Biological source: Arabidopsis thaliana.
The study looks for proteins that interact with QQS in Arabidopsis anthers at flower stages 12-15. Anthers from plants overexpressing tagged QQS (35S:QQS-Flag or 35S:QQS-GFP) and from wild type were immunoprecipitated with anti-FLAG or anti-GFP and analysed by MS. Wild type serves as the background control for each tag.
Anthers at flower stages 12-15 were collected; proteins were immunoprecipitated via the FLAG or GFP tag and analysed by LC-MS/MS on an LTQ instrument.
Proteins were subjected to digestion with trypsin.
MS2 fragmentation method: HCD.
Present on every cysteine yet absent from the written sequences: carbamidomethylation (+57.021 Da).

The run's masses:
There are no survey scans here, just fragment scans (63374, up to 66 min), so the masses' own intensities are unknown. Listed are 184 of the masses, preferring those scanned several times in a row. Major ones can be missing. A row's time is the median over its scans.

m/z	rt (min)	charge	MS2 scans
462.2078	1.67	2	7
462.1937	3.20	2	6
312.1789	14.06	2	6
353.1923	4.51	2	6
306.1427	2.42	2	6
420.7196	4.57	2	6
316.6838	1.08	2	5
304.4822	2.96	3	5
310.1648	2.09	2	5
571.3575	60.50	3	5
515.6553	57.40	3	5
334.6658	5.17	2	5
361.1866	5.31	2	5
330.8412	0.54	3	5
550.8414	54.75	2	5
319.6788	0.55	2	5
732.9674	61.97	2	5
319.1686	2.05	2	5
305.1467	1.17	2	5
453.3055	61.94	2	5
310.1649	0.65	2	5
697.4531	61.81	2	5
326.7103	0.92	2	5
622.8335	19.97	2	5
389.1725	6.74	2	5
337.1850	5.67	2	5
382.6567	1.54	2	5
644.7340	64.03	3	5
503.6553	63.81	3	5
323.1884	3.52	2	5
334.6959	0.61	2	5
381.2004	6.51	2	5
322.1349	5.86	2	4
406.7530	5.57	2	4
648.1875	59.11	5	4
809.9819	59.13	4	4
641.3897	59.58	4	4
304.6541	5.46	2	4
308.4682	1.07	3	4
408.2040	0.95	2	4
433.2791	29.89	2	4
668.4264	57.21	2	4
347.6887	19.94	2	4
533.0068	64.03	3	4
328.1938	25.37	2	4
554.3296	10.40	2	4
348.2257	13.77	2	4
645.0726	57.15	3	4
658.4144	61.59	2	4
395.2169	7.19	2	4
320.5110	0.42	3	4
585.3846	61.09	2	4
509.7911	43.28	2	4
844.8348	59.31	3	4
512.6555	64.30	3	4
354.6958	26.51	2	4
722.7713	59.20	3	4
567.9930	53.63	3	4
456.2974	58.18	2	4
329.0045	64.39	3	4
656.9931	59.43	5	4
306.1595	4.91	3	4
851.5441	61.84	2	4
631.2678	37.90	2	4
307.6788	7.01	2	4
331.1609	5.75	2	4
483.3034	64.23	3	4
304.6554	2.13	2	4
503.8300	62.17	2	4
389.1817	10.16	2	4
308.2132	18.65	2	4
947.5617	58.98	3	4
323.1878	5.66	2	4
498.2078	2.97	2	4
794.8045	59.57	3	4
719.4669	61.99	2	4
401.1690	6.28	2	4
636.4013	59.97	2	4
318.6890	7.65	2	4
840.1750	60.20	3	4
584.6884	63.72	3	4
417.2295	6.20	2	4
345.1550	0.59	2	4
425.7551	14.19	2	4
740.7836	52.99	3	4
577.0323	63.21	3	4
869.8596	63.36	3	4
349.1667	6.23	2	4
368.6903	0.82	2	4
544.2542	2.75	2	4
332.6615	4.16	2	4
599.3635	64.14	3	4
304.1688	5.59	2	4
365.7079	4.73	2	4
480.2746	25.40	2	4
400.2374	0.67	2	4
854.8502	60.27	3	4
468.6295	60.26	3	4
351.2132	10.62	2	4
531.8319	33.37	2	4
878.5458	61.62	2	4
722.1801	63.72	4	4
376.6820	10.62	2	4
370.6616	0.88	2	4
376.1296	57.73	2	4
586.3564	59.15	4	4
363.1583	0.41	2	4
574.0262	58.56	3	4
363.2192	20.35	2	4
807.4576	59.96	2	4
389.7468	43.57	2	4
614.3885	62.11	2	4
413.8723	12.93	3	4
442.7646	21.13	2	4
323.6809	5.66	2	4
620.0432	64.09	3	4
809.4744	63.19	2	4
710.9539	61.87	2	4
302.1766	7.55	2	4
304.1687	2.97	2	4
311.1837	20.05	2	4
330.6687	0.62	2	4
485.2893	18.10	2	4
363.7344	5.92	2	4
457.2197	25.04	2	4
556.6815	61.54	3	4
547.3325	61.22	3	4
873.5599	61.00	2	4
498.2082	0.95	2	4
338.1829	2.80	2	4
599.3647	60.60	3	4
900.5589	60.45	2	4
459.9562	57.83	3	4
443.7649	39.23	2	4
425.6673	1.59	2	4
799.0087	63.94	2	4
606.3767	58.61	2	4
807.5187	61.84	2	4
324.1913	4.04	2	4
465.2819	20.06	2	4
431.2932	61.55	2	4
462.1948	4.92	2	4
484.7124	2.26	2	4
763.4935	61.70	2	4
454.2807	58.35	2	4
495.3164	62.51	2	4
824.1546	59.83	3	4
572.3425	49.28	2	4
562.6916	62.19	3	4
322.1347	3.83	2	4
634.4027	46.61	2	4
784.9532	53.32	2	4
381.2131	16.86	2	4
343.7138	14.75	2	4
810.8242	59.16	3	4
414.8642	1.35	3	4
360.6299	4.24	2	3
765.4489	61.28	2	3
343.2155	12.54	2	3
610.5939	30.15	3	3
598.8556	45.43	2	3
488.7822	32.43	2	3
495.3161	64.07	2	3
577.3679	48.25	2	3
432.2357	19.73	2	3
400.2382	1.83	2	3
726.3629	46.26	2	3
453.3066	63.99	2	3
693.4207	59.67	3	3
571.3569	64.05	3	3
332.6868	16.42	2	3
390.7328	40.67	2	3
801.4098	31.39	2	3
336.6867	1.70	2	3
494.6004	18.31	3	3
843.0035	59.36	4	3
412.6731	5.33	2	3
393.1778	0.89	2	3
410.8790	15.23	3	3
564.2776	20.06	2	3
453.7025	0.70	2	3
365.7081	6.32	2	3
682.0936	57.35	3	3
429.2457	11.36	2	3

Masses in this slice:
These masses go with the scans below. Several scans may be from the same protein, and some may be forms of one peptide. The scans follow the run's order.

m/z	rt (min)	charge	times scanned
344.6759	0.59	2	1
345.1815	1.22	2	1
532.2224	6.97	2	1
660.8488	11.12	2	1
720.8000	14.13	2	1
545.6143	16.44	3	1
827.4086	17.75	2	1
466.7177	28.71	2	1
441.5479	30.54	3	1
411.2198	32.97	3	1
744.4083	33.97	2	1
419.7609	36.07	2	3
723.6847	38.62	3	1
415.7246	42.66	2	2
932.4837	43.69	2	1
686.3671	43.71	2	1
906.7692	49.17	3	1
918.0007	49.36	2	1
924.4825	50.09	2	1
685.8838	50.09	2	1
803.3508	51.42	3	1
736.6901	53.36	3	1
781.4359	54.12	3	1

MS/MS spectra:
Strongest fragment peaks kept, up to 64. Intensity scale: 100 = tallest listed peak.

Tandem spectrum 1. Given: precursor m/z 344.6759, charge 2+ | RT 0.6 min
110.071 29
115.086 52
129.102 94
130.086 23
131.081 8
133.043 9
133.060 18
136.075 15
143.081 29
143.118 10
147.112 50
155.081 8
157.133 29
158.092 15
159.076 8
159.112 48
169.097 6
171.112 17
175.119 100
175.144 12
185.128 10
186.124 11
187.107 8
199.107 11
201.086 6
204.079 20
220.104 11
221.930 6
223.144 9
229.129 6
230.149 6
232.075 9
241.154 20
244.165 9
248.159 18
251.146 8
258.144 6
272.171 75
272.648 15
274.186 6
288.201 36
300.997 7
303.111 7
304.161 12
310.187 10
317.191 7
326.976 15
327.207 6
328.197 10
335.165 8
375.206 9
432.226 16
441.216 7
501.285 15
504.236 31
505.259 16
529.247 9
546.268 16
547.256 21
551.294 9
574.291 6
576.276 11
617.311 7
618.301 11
Leading candidate: AANGPMK
Probability: 0.98
Protein: Glyceraldehyde-3-phosphate dehydrogenase GAPB, chloroplastic (GAPB, P25857)
Identified fragments:
115.086 a2
129.102 y1-H2O
130.086 y1-NH3
143.081 b2
147.112 y1
229.129 a3
375.206 y3
432.226 y4
529.247 y5-NH3
546.268 y5
617.311 y6

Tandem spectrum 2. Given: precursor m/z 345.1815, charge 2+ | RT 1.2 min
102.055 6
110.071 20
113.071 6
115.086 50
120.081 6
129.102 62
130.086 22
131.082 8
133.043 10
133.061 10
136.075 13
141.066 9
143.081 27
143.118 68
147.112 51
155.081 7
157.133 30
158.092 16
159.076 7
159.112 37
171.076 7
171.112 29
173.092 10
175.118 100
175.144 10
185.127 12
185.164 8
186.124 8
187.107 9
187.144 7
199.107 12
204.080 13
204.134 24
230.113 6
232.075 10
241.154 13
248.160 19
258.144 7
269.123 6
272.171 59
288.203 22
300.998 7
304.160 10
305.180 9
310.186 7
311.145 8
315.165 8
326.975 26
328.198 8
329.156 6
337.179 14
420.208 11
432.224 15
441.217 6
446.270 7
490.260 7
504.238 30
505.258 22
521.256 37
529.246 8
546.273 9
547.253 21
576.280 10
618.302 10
Leading candidate: AANGPMK via the M+1 peak
Probability: 0.25
Other possibilities: AAN[+0.9840]GPMK, probability 0.10; GSLNNGK, probability 0.05; another sequence or form, probability 0.60
Protein: Glyceraldehyde-3-phosphate dehydrogenase GAPB, chloroplastic (GAPB, P25857), if the peptide is right
Identified fragments, taking the likeliest candidate:
115.086 a2
129.102 y1-H2O
130.086 y1-NH3
143.081 b2
147.112 y1
432.224 y4
529.246 y5-NH3
546.273 y5

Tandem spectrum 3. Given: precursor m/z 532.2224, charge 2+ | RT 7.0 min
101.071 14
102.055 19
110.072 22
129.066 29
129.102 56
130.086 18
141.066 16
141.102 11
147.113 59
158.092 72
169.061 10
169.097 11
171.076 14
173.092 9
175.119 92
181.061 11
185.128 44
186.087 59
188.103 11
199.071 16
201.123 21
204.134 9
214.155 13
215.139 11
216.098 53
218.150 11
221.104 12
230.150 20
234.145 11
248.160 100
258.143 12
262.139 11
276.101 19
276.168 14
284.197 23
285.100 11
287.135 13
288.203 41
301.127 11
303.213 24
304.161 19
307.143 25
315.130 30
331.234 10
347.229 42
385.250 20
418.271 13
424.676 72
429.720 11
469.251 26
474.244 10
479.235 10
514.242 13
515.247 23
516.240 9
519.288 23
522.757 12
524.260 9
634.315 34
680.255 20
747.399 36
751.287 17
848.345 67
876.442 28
Leading candidate: TNPADEECK
Probability: 0.99
Protein: Glyceraldehyde-3-phosphate dehydrogenase GAPB, chloroplastic (GAPB, P25857)
Identified fragments:
102.055 Imm-E
129.102 y1-H2O
130.086 y1-NH3
147.113 y1
188.103 a2
199.071 b2-NH3
216.098 b2
307.143 y2
424.676 y7^2
680.255 y5
751.287 y6
848.345 y7

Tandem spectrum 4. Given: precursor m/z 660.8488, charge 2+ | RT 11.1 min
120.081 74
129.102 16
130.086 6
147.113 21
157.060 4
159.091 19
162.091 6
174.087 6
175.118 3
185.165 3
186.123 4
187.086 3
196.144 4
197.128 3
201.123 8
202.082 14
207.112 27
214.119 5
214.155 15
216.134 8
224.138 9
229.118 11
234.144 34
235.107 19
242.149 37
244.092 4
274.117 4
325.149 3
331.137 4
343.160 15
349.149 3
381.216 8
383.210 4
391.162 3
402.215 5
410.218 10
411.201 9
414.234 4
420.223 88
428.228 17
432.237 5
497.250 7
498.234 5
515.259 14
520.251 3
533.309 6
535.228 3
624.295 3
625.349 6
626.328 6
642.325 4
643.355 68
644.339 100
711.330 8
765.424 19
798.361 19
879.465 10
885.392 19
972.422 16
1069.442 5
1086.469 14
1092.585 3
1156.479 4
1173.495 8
Leading candidate: VENVNPGHEVVK
Probability: 0.90
Protein: Probable sucrose-phosphatase 2 (SPP2, Q9SJ66)
Identified fragments:
129.102 y1-H2O
130.086 y1-NH3
147.113 y1
201.123 a2
229.118 b2
325.149 b3-H2O
343.160 b3
383.210 y7^2
765.424 y7
879.465 y8
1092.585 y10
Likely interfering peptide: FSNSSSSNEFSK, charge 2, m/z 660.79; its peaks: y2 234.144, b2 235.107, b3 349.149, y5 624.295, y6 711.330, y7 798.361, y8 885.392, y9 972.422, y10 1086.469, y11 1173.495

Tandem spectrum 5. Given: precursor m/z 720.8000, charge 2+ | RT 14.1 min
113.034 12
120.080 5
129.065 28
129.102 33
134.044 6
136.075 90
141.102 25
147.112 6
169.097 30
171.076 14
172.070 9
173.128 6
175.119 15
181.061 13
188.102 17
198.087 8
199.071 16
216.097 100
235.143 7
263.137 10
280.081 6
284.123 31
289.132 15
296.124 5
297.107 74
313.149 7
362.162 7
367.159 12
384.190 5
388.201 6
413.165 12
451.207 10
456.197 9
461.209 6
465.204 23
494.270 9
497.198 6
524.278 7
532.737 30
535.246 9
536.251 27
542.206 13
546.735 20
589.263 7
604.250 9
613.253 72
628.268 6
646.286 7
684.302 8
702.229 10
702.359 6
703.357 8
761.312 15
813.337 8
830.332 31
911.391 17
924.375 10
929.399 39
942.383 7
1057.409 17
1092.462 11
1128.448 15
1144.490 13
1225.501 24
Relative to scan 3, this peptide measures about 377.16 Da heavier. Shared peaks include scan 3's b2. Moved by the same mass, divided by the ion's charge: that scan's y2 to 684.302 (y5 here), y5 to 1057.409 (y8 here), y6 to 1128.448 (y9 here), y7 to 1225.501 (y10 here), y7^2 to 613.253 (y10^2 here).
Leading candidate: TNPADEECKVYD
Probability: 0.99
Protein: Glyceraldehyde-3-phosphate dehydrogenase GAPB, chloroplastic (GAPB, P25857)
Identified fragments:
134.044 y1
136.075 Imm-Y
141.102 internal PA-CO
169.097 internal PA
188.102 a2
198.087 b2-H2O
199.071 b2-NH3
216.097 b2
235.143 internal VY-CO
263.137 internal VY
284.123 internal PAD
289.132 internal CK
296.124 b3-NH3
297.107 y2
313.149 b3
367.159 b4-NH3
384.190 b4
388.201 internal CKV
413.165 internal PADE
542.206 internal PADEE
604.250 y10-H2O^2
613.253 y10^2
684.302 y5
813.337 y6
924.375 y7-H2O
942.383 y7
1057.409 y8
1128.448 y9
1144.490 b10
1225.501 y10

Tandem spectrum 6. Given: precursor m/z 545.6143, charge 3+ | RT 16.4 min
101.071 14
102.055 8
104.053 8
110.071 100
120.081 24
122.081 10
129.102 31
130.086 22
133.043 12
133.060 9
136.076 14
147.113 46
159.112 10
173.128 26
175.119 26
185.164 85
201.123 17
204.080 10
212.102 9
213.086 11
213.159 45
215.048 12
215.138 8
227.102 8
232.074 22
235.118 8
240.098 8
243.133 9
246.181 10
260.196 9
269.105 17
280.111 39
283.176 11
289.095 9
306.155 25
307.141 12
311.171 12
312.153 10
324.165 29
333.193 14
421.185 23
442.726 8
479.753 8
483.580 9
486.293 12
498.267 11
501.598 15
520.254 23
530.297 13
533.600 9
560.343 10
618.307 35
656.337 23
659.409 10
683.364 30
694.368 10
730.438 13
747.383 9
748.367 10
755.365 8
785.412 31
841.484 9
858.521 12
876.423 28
Leading candidate: SVHPGGVFVHPSGTEK
Probability: 0.75
Other possibilities: another sequence or form, probability 0.25
Protein: Probable sucrose-phosphatase 2 (SPP2, Q9SJ66), if the peptide is right
Identified fragments:
102.055 Imm-E
110.071 Imm-H
120.081 Imm-F
129.102 y1-H2O
130.086 y1-NH3
147.113 y1
159.112 a2
212.102 internal PGG
306.155 b3-H2O
311.171 internal PGGV
324.165 b3
483.580 y14^3
618.307 y6
656.337 y13^2
755.365 y7

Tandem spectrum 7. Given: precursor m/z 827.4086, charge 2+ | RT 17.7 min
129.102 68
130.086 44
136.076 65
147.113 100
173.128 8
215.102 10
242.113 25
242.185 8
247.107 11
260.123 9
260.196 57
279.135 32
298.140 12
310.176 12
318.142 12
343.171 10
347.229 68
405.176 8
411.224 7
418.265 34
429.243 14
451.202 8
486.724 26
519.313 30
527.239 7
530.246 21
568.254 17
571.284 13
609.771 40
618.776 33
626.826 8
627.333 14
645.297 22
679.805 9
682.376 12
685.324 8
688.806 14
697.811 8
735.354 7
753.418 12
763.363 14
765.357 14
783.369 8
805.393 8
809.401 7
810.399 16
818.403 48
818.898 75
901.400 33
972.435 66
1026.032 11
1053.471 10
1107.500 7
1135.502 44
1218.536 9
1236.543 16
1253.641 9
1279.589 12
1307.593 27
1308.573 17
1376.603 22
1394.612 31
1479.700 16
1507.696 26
Leading candidate: RGEVENSEAYTASLK
Probability: 0.99
Protein: Probable sucrose-phosphatase 2 (SPP2, Q9SJ66)
Identified fragments:
129.102 y1-H2O
130.086 y1-NH3
136.076 Imm-Y
147.113 y1
242.113 internal TAS-H2O
242.185 y2-H2O
260.123 internal TAS
260.196 y2
343.171 b3
347.229 y3
418.265 y4
451.202 b8^2
486.724 b9^2
519.313 y5
568.254 b10^2
571.284 b5
609.771 b11-H2O^2
618.776 b11^2
645.297 b12-H2O^2
682.376 y6
685.324 b6
688.806 b13-H2O^2
697.811 b13^2
753.418 y7
818.403 precursor-H2O^2
818.898 precursor-NH3^2
901.400 b8
972.435 b9
1107.500 a10
1135.502 b10
1218.536 b11-H2O
1236.543 b11
1279.589 a12
1307.593 b12
1376.603 b13-H2O
1394.612 b13
1479.700 y14-H2O
1507.696 b14

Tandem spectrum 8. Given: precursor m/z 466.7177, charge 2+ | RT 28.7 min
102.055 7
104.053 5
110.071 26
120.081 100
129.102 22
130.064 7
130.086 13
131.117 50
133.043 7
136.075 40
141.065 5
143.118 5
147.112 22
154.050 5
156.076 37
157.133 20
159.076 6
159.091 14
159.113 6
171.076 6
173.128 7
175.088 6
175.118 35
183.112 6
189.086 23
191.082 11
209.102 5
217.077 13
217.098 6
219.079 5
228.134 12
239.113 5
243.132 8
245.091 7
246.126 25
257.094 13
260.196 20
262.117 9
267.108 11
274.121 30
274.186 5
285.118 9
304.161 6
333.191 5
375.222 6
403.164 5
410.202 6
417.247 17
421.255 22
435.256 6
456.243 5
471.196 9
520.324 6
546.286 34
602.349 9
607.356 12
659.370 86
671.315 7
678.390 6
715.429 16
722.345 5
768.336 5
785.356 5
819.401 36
Leading candidate: FNSLWEH
Probability: 0.75
Other possibilities: another sequence or form, probability 0.25
Protein: Probable sucrose-phosphatase 2 (SPP2, Q9SJ66), if the peptide is right
Identified fragments:
102.055 Imm-E
110.071 Imm-H
120.081 Imm-F
156.076 y1
159.091 Imm-W
245.091 b2-NH3
262.117 b2
267.108 y2-H2O
285.118 y2
471.196 y3
671.315 y5
768.336 y6-NH3
785.356 y6

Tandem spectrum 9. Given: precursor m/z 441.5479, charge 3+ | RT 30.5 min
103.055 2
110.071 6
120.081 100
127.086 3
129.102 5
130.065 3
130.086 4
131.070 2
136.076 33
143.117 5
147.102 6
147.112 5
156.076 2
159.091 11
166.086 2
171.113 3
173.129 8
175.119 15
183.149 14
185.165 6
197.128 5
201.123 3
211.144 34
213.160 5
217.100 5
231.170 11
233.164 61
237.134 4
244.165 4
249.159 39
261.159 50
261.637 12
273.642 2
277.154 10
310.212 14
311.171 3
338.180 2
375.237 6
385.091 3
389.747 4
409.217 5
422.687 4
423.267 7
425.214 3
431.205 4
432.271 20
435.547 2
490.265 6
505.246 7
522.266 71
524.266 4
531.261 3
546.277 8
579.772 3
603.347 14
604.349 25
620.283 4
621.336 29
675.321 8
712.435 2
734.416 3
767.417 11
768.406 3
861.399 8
Leading candidate: FNSLWEHAYR
Probability: 0.99
Protein: Probable sucrose-phosphatase 2 (SPP2, Q9SJ66)
Identified fragments:
110.071 Imm-H
120.081 Imm-F
136.076 Imm-Y
159.091 Imm-W
175.119 y1
273.642 y4^2
338.180 y2
409.217 y3
422.687 y6-NH3^2
431.205 y6^2
435.547 precursor-H2O^3
531.261 y8^2
546.277 y4
579.772 y9-NH3^2
675.321 y5
861.399 y6

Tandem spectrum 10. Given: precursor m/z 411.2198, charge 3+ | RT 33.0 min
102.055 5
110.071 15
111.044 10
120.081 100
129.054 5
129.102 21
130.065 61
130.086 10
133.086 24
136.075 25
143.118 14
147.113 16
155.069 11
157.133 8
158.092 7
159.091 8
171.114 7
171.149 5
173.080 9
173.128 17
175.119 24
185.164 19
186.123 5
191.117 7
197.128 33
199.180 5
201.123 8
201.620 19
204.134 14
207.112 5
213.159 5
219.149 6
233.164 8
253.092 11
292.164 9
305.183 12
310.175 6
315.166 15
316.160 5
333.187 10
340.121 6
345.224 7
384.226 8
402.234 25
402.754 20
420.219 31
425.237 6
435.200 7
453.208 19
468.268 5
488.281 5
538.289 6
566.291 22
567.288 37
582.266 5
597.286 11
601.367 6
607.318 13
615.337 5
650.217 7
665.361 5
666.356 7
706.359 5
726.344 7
Leading candidate: HDSLLVFSTGR
Probability: 0.99
Protein: Probable sucrose-phosphatase 2 (SPP2, Q9SJ66) (or a close relative)
Identified fragments:
110.071 Imm-H
120.081 Imm-F
158.092 y1-NH3
175.119 y1
253.092 b2
316.160 y3-NH3
333.187 y3
340.121 b3
420.219 y4
435.200 b4-H2O
453.208 b4
566.291 b5
567.288 y5
665.361 b6
666.356 y6

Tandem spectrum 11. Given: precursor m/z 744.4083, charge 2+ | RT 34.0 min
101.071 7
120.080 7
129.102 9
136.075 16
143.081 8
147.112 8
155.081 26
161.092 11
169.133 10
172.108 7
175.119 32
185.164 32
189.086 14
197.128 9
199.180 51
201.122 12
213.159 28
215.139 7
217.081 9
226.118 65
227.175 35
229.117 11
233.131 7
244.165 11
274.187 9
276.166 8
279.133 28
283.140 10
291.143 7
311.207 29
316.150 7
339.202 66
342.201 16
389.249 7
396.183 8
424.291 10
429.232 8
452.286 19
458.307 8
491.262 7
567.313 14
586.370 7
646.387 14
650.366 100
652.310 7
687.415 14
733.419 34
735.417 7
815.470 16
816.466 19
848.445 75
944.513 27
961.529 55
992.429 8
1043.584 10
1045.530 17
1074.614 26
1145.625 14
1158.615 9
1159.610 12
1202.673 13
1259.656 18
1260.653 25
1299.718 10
Leading candidate: STPGALIDSGTVITR
Probability: 0.99
Protein: Aspartyl protease family protein At5g10770 (At5g10770, Q8S9J6)
Identified fragments:
161.092 a2
175.119 y1
189.086 b2
226.118 internal PGA
276.166 y2
316.150 internal IDS
339.202 internal PGAL
342.201 internal LID
389.249 y3
396.183 b5-H2O
429.232 internal LIDS
452.286 internal PGALI
567.313 internal PGALID
646.387 y6
650.366 y13^2
733.419 y7
848.445 y8
961.529 y9
1074.614 y10
1202.673 y12
1299.718 y13

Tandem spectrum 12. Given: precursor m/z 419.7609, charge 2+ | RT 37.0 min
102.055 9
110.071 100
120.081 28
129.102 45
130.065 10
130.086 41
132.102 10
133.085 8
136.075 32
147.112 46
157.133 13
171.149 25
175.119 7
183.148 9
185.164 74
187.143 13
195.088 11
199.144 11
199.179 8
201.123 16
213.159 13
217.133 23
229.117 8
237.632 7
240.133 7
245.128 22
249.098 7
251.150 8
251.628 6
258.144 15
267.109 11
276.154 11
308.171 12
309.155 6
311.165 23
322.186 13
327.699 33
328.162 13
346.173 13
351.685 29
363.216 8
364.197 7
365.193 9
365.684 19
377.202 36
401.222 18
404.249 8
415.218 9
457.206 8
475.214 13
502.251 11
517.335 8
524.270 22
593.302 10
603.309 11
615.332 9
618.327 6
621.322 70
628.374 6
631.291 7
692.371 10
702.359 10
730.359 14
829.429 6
Leading candidate: LAHLVASK
Probability: 0.98
Protein: Glyceraldehyde-3-phosphate dehydrogenase GAPB, chloroplastic (GAPB, P25857)
Identified fragments:
110.071 Imm-H
129.102 y1-H2O
130.086 y1-NH3
147.112 y1
157.133 a2
240.133 internal VAS-H2O
258.144 internal VAS
322.186 b3
327.699 y6^2
363.216 y7^2
404.249 y4
517.335 y5

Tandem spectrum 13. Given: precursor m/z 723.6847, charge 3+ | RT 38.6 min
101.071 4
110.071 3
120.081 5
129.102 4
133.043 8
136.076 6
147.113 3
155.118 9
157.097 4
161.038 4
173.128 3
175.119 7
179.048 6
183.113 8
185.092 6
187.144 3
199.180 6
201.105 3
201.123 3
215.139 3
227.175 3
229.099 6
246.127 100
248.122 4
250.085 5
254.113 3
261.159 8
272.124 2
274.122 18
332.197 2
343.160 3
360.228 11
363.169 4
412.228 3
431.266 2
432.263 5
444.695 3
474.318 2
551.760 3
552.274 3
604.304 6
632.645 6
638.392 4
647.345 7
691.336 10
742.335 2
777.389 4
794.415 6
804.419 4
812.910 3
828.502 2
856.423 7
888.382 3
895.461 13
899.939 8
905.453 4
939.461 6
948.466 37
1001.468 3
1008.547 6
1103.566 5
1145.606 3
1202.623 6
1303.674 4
Leading candidate: CLPSSASYTGHLTFGSAGISR
Probability: 0.99
Protein: Aspartyl protease family protein At5g10770 (At5g10770, Q8S9J6)
Identified fragments:
110.071 Imm-H
120.081 Imm-F
133.043 a1
136.076 Imm-Y
157.097 internal PS-CO
173.128 internal IS-CO
175.119 y1
183.113 internal IS-H2O
185.092 internal PS
187.144 internal LT-CO
201.123 internal IS
215.139 internal LT
246.127 a2
254.113 internal PSS-H2O
272.124 internal PSS
274.122 b2
343.160 internal PSSA
363.169 internal FGSA
632.645 y19^3
647.345 y7
777.389 y15^2
794.415 y8
812.910 y16^2
856.423 y17^2
895.461 y9
899.939 y18^2
939.461 y19-H2O^2
948.466 y19^2
1008.547 y10
1145.606 y11
1202.623 y12
1303.674 y13

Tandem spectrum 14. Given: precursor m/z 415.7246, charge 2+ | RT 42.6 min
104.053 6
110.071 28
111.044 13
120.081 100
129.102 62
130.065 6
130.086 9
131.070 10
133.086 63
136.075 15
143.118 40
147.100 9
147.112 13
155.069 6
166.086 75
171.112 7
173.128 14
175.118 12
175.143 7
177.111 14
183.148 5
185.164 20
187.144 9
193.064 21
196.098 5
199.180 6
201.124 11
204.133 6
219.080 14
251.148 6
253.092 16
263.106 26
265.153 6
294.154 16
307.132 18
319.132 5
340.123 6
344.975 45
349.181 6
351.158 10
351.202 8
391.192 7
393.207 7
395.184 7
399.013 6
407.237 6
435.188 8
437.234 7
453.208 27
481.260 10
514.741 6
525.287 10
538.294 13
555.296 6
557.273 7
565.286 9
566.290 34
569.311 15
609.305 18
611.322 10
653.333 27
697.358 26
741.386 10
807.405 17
Compared with scan 10, the neutral mass is about 401.20 Da lighter. Recurring here: that scan's b2, b3, b4 and b5. Moved by the same mass: that scan's y5 to 166.086 (y1 here), y6 to 265.153 (y2 here).
Leading candidate: HDSLLVF
Probability: 0.95
Protein: Probable sucrose-phosphatase 2 (SPP2, Q9SJ66) (or a close relative)
Identified fragments:
110.071 Imm-H
120.081 Imm-F
166.086 y1
253.092 b2
265.153 y2
340.123 b3
453.208 b4
538.294 a5
566.290 b5

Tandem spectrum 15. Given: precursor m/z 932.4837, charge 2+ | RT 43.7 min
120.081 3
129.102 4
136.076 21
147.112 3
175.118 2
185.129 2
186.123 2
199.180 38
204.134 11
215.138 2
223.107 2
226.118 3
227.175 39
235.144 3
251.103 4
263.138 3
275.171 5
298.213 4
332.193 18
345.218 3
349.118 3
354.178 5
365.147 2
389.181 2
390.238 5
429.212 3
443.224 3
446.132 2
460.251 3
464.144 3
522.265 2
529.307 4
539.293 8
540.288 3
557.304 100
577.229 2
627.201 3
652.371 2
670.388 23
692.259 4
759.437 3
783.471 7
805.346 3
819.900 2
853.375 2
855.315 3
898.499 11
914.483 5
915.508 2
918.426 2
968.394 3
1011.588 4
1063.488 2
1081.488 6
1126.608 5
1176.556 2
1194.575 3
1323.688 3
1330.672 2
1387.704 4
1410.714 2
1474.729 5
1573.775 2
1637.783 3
Leading candidate: IIYSGGM[+15.9949]DLDILPQGAGK
Probability: 0.99
Protein: Probable sucrose-phosphatase 2 (SPP2, Q9SJ66)
Identified fragments:
129.102 y1-H2O
136.076 Imm-Y
147.112 y1
186.123 y2-H2O
199.180 a2
204.134 y2
223.107 internal YS-CO
226.118 internal PQ
227.175 b2
251.103 internal YS
275.171 y3
332.193 y4
349.118 internal SGGM[+15.9949]
354.178 internal PQGA
365.147 internal YSGG
390.238 b3
443.224 y5-NH3
460.251 y5
557.304 y6
670.388 y7
783.471 y8
853.375 b8
898.499 y9
1011.588 y10
1081.488 b10
1126.608 y11
1176.556 b11-H2O
1194.575 b11
1323.688 y14-CH4SO
1330.672 y13
1410.714 y15-CH4SO
1474.729 y15
1573.775 y16-CH4SO
1637.783 y16

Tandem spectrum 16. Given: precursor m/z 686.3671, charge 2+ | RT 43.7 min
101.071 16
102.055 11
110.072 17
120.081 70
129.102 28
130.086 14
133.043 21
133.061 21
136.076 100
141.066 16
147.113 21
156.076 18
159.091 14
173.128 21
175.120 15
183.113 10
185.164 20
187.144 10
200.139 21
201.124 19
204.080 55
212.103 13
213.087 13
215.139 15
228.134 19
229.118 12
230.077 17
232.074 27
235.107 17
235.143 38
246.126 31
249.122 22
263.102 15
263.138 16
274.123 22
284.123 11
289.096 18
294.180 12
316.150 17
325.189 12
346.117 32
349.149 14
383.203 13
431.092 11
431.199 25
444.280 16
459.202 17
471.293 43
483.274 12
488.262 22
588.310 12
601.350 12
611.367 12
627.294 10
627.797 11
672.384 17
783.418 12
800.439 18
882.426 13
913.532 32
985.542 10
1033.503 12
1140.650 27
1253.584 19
Leading candidate: CAGGIIQAIGHFK
Probability: 0.99
Protein: Probable sucrose-phosphatase 2 (SPP2, Q9SJ66)
Identified fragments:
101.071 Imm-Q
110.072 Imm-H
120.081 Imm-F
129.102 y1-H2O
130.086 y1-NH3
133.043 a1
147.113 y1
204.080 a2
228.134 internal GGI
232.074 b2
289.096 b3
294.180 y2
346.117 b4
459.202 b5
488.262 y4
601.350 y5
672.384 y6
783.418 y7-NH3
800.439 y7
913.532 y8
1140.650 y11

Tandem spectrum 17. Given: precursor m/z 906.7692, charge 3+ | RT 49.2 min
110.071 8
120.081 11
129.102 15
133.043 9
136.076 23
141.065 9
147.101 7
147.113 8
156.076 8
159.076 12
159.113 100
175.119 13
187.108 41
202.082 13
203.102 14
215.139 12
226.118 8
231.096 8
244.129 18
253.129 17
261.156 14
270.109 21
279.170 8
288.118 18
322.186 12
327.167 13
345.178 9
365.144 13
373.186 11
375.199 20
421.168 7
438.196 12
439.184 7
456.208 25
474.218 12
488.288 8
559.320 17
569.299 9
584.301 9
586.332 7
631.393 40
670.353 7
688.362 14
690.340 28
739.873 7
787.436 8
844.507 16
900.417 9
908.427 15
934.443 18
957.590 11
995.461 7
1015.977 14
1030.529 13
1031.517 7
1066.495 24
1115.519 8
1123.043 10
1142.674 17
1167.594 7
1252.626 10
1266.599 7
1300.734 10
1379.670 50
Leading candidate: SVGTEITYGNSMVPDHGWVEALNNK
Probability: 0.99
Protein: Probable sucrose-phosphatase 2 (SPP2, Q9SJ66)
Identified fragments:
110.071 Imm-H
129.102 y1-H2O
136.076 Imm-Y
141.065 internal GT-H2O
147.113 y1
159.076 internal GT
159.113 a2
187.108 b2
202.082 internal NS
203.102 internal TE-CO
215.139 internal IT
226.118 b3-H2O
231.096 internal TE
244.129 b3
261.156 y2
270.109 internal GTE-H2O
288.118 internal GTE
327.167 b4-H2O
345.178 b4
375.199 y3
456.208 b5-H2O
474.218 b5
488.288 y4
559.320 y5
569.299 b6-H2O
584.301 y10^2
690.340 y12^2
739.873 y13^2
787.436 y7
908.427 b9
934.443 y17^2
1015.977 b19^2
1030.529 y9
1066.495 y19^2
1123.043 y20^2
1167.594 y10
1266.599 y23^2
1379.670 y12

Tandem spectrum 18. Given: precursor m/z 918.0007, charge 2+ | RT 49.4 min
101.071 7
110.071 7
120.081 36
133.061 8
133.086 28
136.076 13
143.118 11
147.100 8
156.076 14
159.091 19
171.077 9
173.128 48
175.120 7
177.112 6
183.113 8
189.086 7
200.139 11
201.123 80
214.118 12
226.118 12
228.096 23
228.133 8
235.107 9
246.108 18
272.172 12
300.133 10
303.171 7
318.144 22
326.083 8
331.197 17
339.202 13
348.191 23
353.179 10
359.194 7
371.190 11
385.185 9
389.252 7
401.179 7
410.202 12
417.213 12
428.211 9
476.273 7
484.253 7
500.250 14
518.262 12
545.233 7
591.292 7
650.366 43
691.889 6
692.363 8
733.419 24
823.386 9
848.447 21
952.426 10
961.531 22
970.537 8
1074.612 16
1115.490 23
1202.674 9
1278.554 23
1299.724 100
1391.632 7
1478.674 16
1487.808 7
Against scan 11, this peptide measures about 347.18 Da heavier. The peaks in common include scan 11's y3, y7, y8, y9, y10, y12, y13 and y13^2.
Leading candidate: TVFSTPGALIDSGTVITR
Probability: 0.99
Protein: Aspartyl protease family protein At5g10770 (At5g10770, Q8S9J6)
Identified fragments:
120.081 Imm-F
171.077 internal ST-H2O
173.128 a2
175.120 y1
183.113 b2-H2O
189.086 internal ST
201.123 b2
226.118 internal PGA
228.096 internal SGT-H2O
235.107 internal FS
246.108 internal SGT
339.202 internal PGAL
348.191 b3
389.252 y3
417.213 b4-H2O
518.262 b5-H2O
650.366 y13^2
691.889 y14-H2O^2
733.419 y7
848.447 y8
961.531 y9
1074.612 y10
1202.674 y12
1299.724 y13
1487.808 y15

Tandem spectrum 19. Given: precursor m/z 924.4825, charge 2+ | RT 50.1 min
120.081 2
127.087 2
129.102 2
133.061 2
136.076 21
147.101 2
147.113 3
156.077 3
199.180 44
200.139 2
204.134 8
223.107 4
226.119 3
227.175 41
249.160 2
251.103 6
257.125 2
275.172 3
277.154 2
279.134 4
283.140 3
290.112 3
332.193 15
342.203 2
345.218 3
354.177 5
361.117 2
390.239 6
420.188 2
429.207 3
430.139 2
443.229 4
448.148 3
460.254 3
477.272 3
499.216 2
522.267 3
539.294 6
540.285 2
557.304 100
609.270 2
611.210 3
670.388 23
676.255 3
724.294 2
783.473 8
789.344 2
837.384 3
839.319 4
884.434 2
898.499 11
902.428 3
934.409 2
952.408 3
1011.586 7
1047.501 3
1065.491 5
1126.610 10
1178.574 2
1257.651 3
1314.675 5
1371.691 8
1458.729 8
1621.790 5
Against scan 15, the neutral mass is about 16.00 Da lighter. The peaks in common include that scan's y4, y5, y6, y7, y8, y9, y10 and y11. Shifted by that mass: that scan's b8 to 837.384, b10 to 1065.491, b11 to 1178.574, y13 to 1314.675, y15 to 1458.729.
Leading candidate: IIYSGGMDLDILPQGAGK
Probability: 0.99
Protein: Probable sucrose-phosphatase 2 (SPP2, Q9SJ66)
Identified fragments:
129.102 y1-H2O
136.076 Imm-Y
147.113 y1
199.180 a2
204.134 y2
223.107 internal YS-CO
226.119 internal PQ
227.175 b2
249.160 internal IY-CO
251.103 internal YS
257.125 internal QGA
275.172 y3
277.154 internal IY
283.140 internal PQG
332.193 y4
342.203 internal LDI
354.177 internal PQGA
361.117 internal GGMD
390.239 b3
443.229 y5-NH3
460.254 y5
477.272 b4
557.304 y6
670.388 y7
783.473 y8
837.384 b8
898.499 y9
1011.586 y10
1065.491 b10
1126.610 y11
1178.574 b11
1257.651 y12
1314.675 y13
1371.691 y14
1458.729 y15
1621.790 y16

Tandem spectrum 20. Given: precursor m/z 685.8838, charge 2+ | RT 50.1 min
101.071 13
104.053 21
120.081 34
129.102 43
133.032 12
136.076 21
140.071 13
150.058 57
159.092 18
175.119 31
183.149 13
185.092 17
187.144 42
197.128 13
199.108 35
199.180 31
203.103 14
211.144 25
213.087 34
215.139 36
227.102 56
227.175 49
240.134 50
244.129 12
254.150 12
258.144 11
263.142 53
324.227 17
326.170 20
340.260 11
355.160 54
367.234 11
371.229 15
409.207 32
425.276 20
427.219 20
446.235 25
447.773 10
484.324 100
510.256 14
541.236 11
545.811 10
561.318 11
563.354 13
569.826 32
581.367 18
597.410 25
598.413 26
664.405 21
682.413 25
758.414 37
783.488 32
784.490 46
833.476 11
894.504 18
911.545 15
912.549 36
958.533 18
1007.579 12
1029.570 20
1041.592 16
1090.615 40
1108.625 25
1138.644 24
Leading candidate: EKPLLTPDITIM
Probability: 0.98
Protein: Probable sucrose-phosphatase 2 (SPP2, Q9SJ66)
Identified fragments:
104.053 Imm-M
150.058 y1
240.134 b2-H2O
258.144 b2
263.142 y2
324.227 internal PLL
326.170 internal PDI
425.276 internal PLLT
427.219 internal LTPD
545.811 b10-H2O^2
563.354 b5-H2O
581.367 b5
664.405 b6-H2O
682.413 b6
894.504 b8
1007.579 b9
1090.615 b10-H2O
1108.625 b10

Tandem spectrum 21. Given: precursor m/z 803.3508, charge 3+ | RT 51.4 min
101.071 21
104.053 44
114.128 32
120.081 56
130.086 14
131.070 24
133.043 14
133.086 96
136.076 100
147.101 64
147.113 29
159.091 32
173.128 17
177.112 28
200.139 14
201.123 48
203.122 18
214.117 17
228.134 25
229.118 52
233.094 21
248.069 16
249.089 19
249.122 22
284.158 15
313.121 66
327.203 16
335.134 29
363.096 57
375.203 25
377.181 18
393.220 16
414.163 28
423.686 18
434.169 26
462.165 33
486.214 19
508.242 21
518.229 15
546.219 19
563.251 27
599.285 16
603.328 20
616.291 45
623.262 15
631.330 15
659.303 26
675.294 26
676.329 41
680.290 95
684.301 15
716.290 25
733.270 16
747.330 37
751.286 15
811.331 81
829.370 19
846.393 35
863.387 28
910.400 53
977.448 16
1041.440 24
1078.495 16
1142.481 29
Leading candidate: CSDVSTTIDSSLTMVMGDDM[+15.9949]VK
Probability: 0.99
Protein: Glyceraldehyde-3-phosphate dehydrogenase GAPB, chloroplastic (GAPB, P25857)
Identified fragments:
104.053 Imm-M
130.086 y1-NH3
133.043 a1
147.113 y1
248.069 b2
363.096 b3
375.203 y3-H2O
393.220 y3
434.169 a4
462.165 b4
508.242 y4
616.291 y6-CH4SO
680.290 y6
747.330 y7-CH4SO
751.286 b7
811.331 y7
829.370 y15^2
910.400 y8
1041.440 y9
1078.495 y10-CH4SO
1142.481 y10

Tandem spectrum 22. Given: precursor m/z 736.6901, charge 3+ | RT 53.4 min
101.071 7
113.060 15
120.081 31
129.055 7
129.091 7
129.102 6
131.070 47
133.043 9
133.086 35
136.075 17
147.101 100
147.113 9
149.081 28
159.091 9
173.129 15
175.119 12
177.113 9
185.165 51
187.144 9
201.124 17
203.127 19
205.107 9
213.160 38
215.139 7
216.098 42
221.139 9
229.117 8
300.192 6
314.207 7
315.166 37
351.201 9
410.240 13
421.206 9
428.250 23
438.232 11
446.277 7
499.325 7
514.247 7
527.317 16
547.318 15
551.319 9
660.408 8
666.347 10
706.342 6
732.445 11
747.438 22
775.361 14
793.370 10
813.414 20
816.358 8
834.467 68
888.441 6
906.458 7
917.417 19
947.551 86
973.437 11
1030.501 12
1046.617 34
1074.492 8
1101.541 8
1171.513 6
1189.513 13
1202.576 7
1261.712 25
Leading candidate: YPTTSGVSILDTCFDLSGFK
Probability: 0.99
Protein: Aspartyl protease family protein At5g10770 (At5g10770, Q8S9J6)
Identified fragments:
120.081 Imm-F
129.102 y1-H2O
133.043 Imm-C(cam)
136.075 Imm-Y
147.113 y1
351.201 y3
421.206 y4-NH3
438.232 y4
551.319 y5
666.347 y6
706.342 b7
775.361 b8-H2O
793.370 b8
813.414 y7
888.441 b9-H2O
906.458 b9
973.437 y8
1074.492 y9
1171.513 y10-H2O
1189.513 y10
Likely interfering peptide: LVSQVISSLTASLR, charge 2, m/z 737.44; its peaks: y1 175.119, b2 213.160, b3 300.192, b4 428.250, b5 527.317, y5 547.318, y6 660.408, y7 747.438, y8 834.467, y9 947.551, y10 1046.617, y12 1261.712

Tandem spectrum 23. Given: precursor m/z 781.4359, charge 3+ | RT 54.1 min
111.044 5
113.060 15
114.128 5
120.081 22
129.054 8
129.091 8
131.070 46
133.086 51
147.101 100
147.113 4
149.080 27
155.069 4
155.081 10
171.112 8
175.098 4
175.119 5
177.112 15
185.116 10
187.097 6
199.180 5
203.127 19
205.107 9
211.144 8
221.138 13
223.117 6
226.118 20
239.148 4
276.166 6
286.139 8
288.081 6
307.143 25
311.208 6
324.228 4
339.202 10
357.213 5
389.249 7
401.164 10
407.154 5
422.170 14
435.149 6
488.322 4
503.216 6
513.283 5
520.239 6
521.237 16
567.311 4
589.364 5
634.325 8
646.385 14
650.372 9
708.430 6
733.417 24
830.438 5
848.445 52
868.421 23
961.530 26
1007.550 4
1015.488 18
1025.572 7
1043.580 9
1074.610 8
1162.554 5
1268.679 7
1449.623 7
Against scan 18, this peptide measures about 507.30 Da heavier. Shared peaks include scan 18's y1, y3, y7, y8, y9, y10 and y13^2. Moved by the same mass: that scan's b2 to 708.430 (b7 here).
Leading candidate: LPIPSTVFSTPGALIDSGTVITR
Probability: 0.99
Protein: Aspartyl protease family protein At5g10770 (At5g10770, Q8S9J6)
Identified fragments:
120.081 Imm-F
175.119 y1
211.144 b2
226.118 internal PGA
276.166 y2
324.228 b3
339.202 internal PGAL
389.249 y3
488.322 y4
567.311 internal PGALID
589.364 y5
646.385 y6
650.372 y13^2
708.430 b7
733.417 y7
830.438 y8-H2O
848.445 y8
961.530 y9
1025.572 b10-H2O
1043.580 b10
1074.610 y10
1268.679 b13
Likely interfering peptide: IGDDFFSFIVDCK, charge 2, m/z 781.86; its peaks: y1 147.113, b2 171.112, b3 286.139, y2 307.143, b4 401.164, y3 422.170, y4 521.237, y5 634.325, y7 868.421, y8 1015.488, y9 1162.554, y12 1449.623

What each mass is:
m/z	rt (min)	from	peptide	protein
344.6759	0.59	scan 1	AANGPMK	GAPB
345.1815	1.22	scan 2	AANGPMK via the M+1 peak (only a guess)	GAPB, if the peptide is right
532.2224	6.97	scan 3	TNPADEECK	GAPB
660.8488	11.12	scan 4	VENVNPGHEVVK	SPP2
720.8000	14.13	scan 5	TNPADEECKVYD	GAPB
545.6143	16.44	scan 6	SVHPGGVFVHPSGTEK (uncertain)	SPP2, if the peptide is right
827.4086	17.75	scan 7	RGEVENSEAYTASLK	SPP2
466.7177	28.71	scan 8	FNSLWEH (uncertain)	SPP2, if the peptide is right
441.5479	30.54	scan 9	FNSLWEHAYR	SPP2
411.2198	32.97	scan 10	HDSLLVFSTGR	SPP2 (or a close relative)
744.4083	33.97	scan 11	STPGALIDSGTVITR	At5g10770
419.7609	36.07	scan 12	LAHLVASK	GAPB
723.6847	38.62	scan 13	CLPSSASYTGHLTFGSAGISR	At5g10770
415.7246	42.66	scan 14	HDSLLVF	SPP2 (or a close relative)
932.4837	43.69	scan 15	IIYSGGM[+15.9949]DLDILPQGAGK	SPP2
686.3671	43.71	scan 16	CAGGIIQAIGHFK	SPP2
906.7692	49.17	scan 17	SVGTEITYGNSMVPDHGWVEALNNK	SPP2
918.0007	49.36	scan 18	TVFSTPGALIDSGTVITR	At5g10770
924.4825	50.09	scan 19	IIYSGGMDLDILPQGAGK	SPP2
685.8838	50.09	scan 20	EKPLLTPDITIM	SPP2
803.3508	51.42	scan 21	CSDVSTTIDSSLTMVMGDDM[+15.9949]VK	GAPB
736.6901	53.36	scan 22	YPTTSGVSILDTCFDLSGFK	At5g10770
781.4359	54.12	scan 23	LPIPSTVFSTPGALIDSGTVITR	At5g10770

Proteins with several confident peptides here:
- Scans 1, 3, 5, 12 and 21: 5 peptides of Glyceraldehyde-3-phosphate dehydrogenase GAPB, chloroplastic (GAPB, P25857). These scans cover residues 348-354, 371-392, 410-417 and 436-447 of its 447 residues. Scan 2 may belong here too.
- Scans 4, 7, 9, 10, 14, 15, 16, 17, 19 and 20: 9 peptides of Probable sucrose-phosphatase 2 (SPP2, Q9SJ66). These scans cover residues 34-54, 65-101, 159-176, 248-260, 278-289 and 299-313 of its 422 residues. 2 of the peptides could also come from a close relative. Scans 6 and 8 may belong here too.
- Scans 11, 13, 18, 22 and 23: 5 peptides of Aspartyl protease family protein At5g10770 (At5g10770, Q8S9J6). These scans cover residues 286-306, 337-359 and 379-398 of its 474 residues.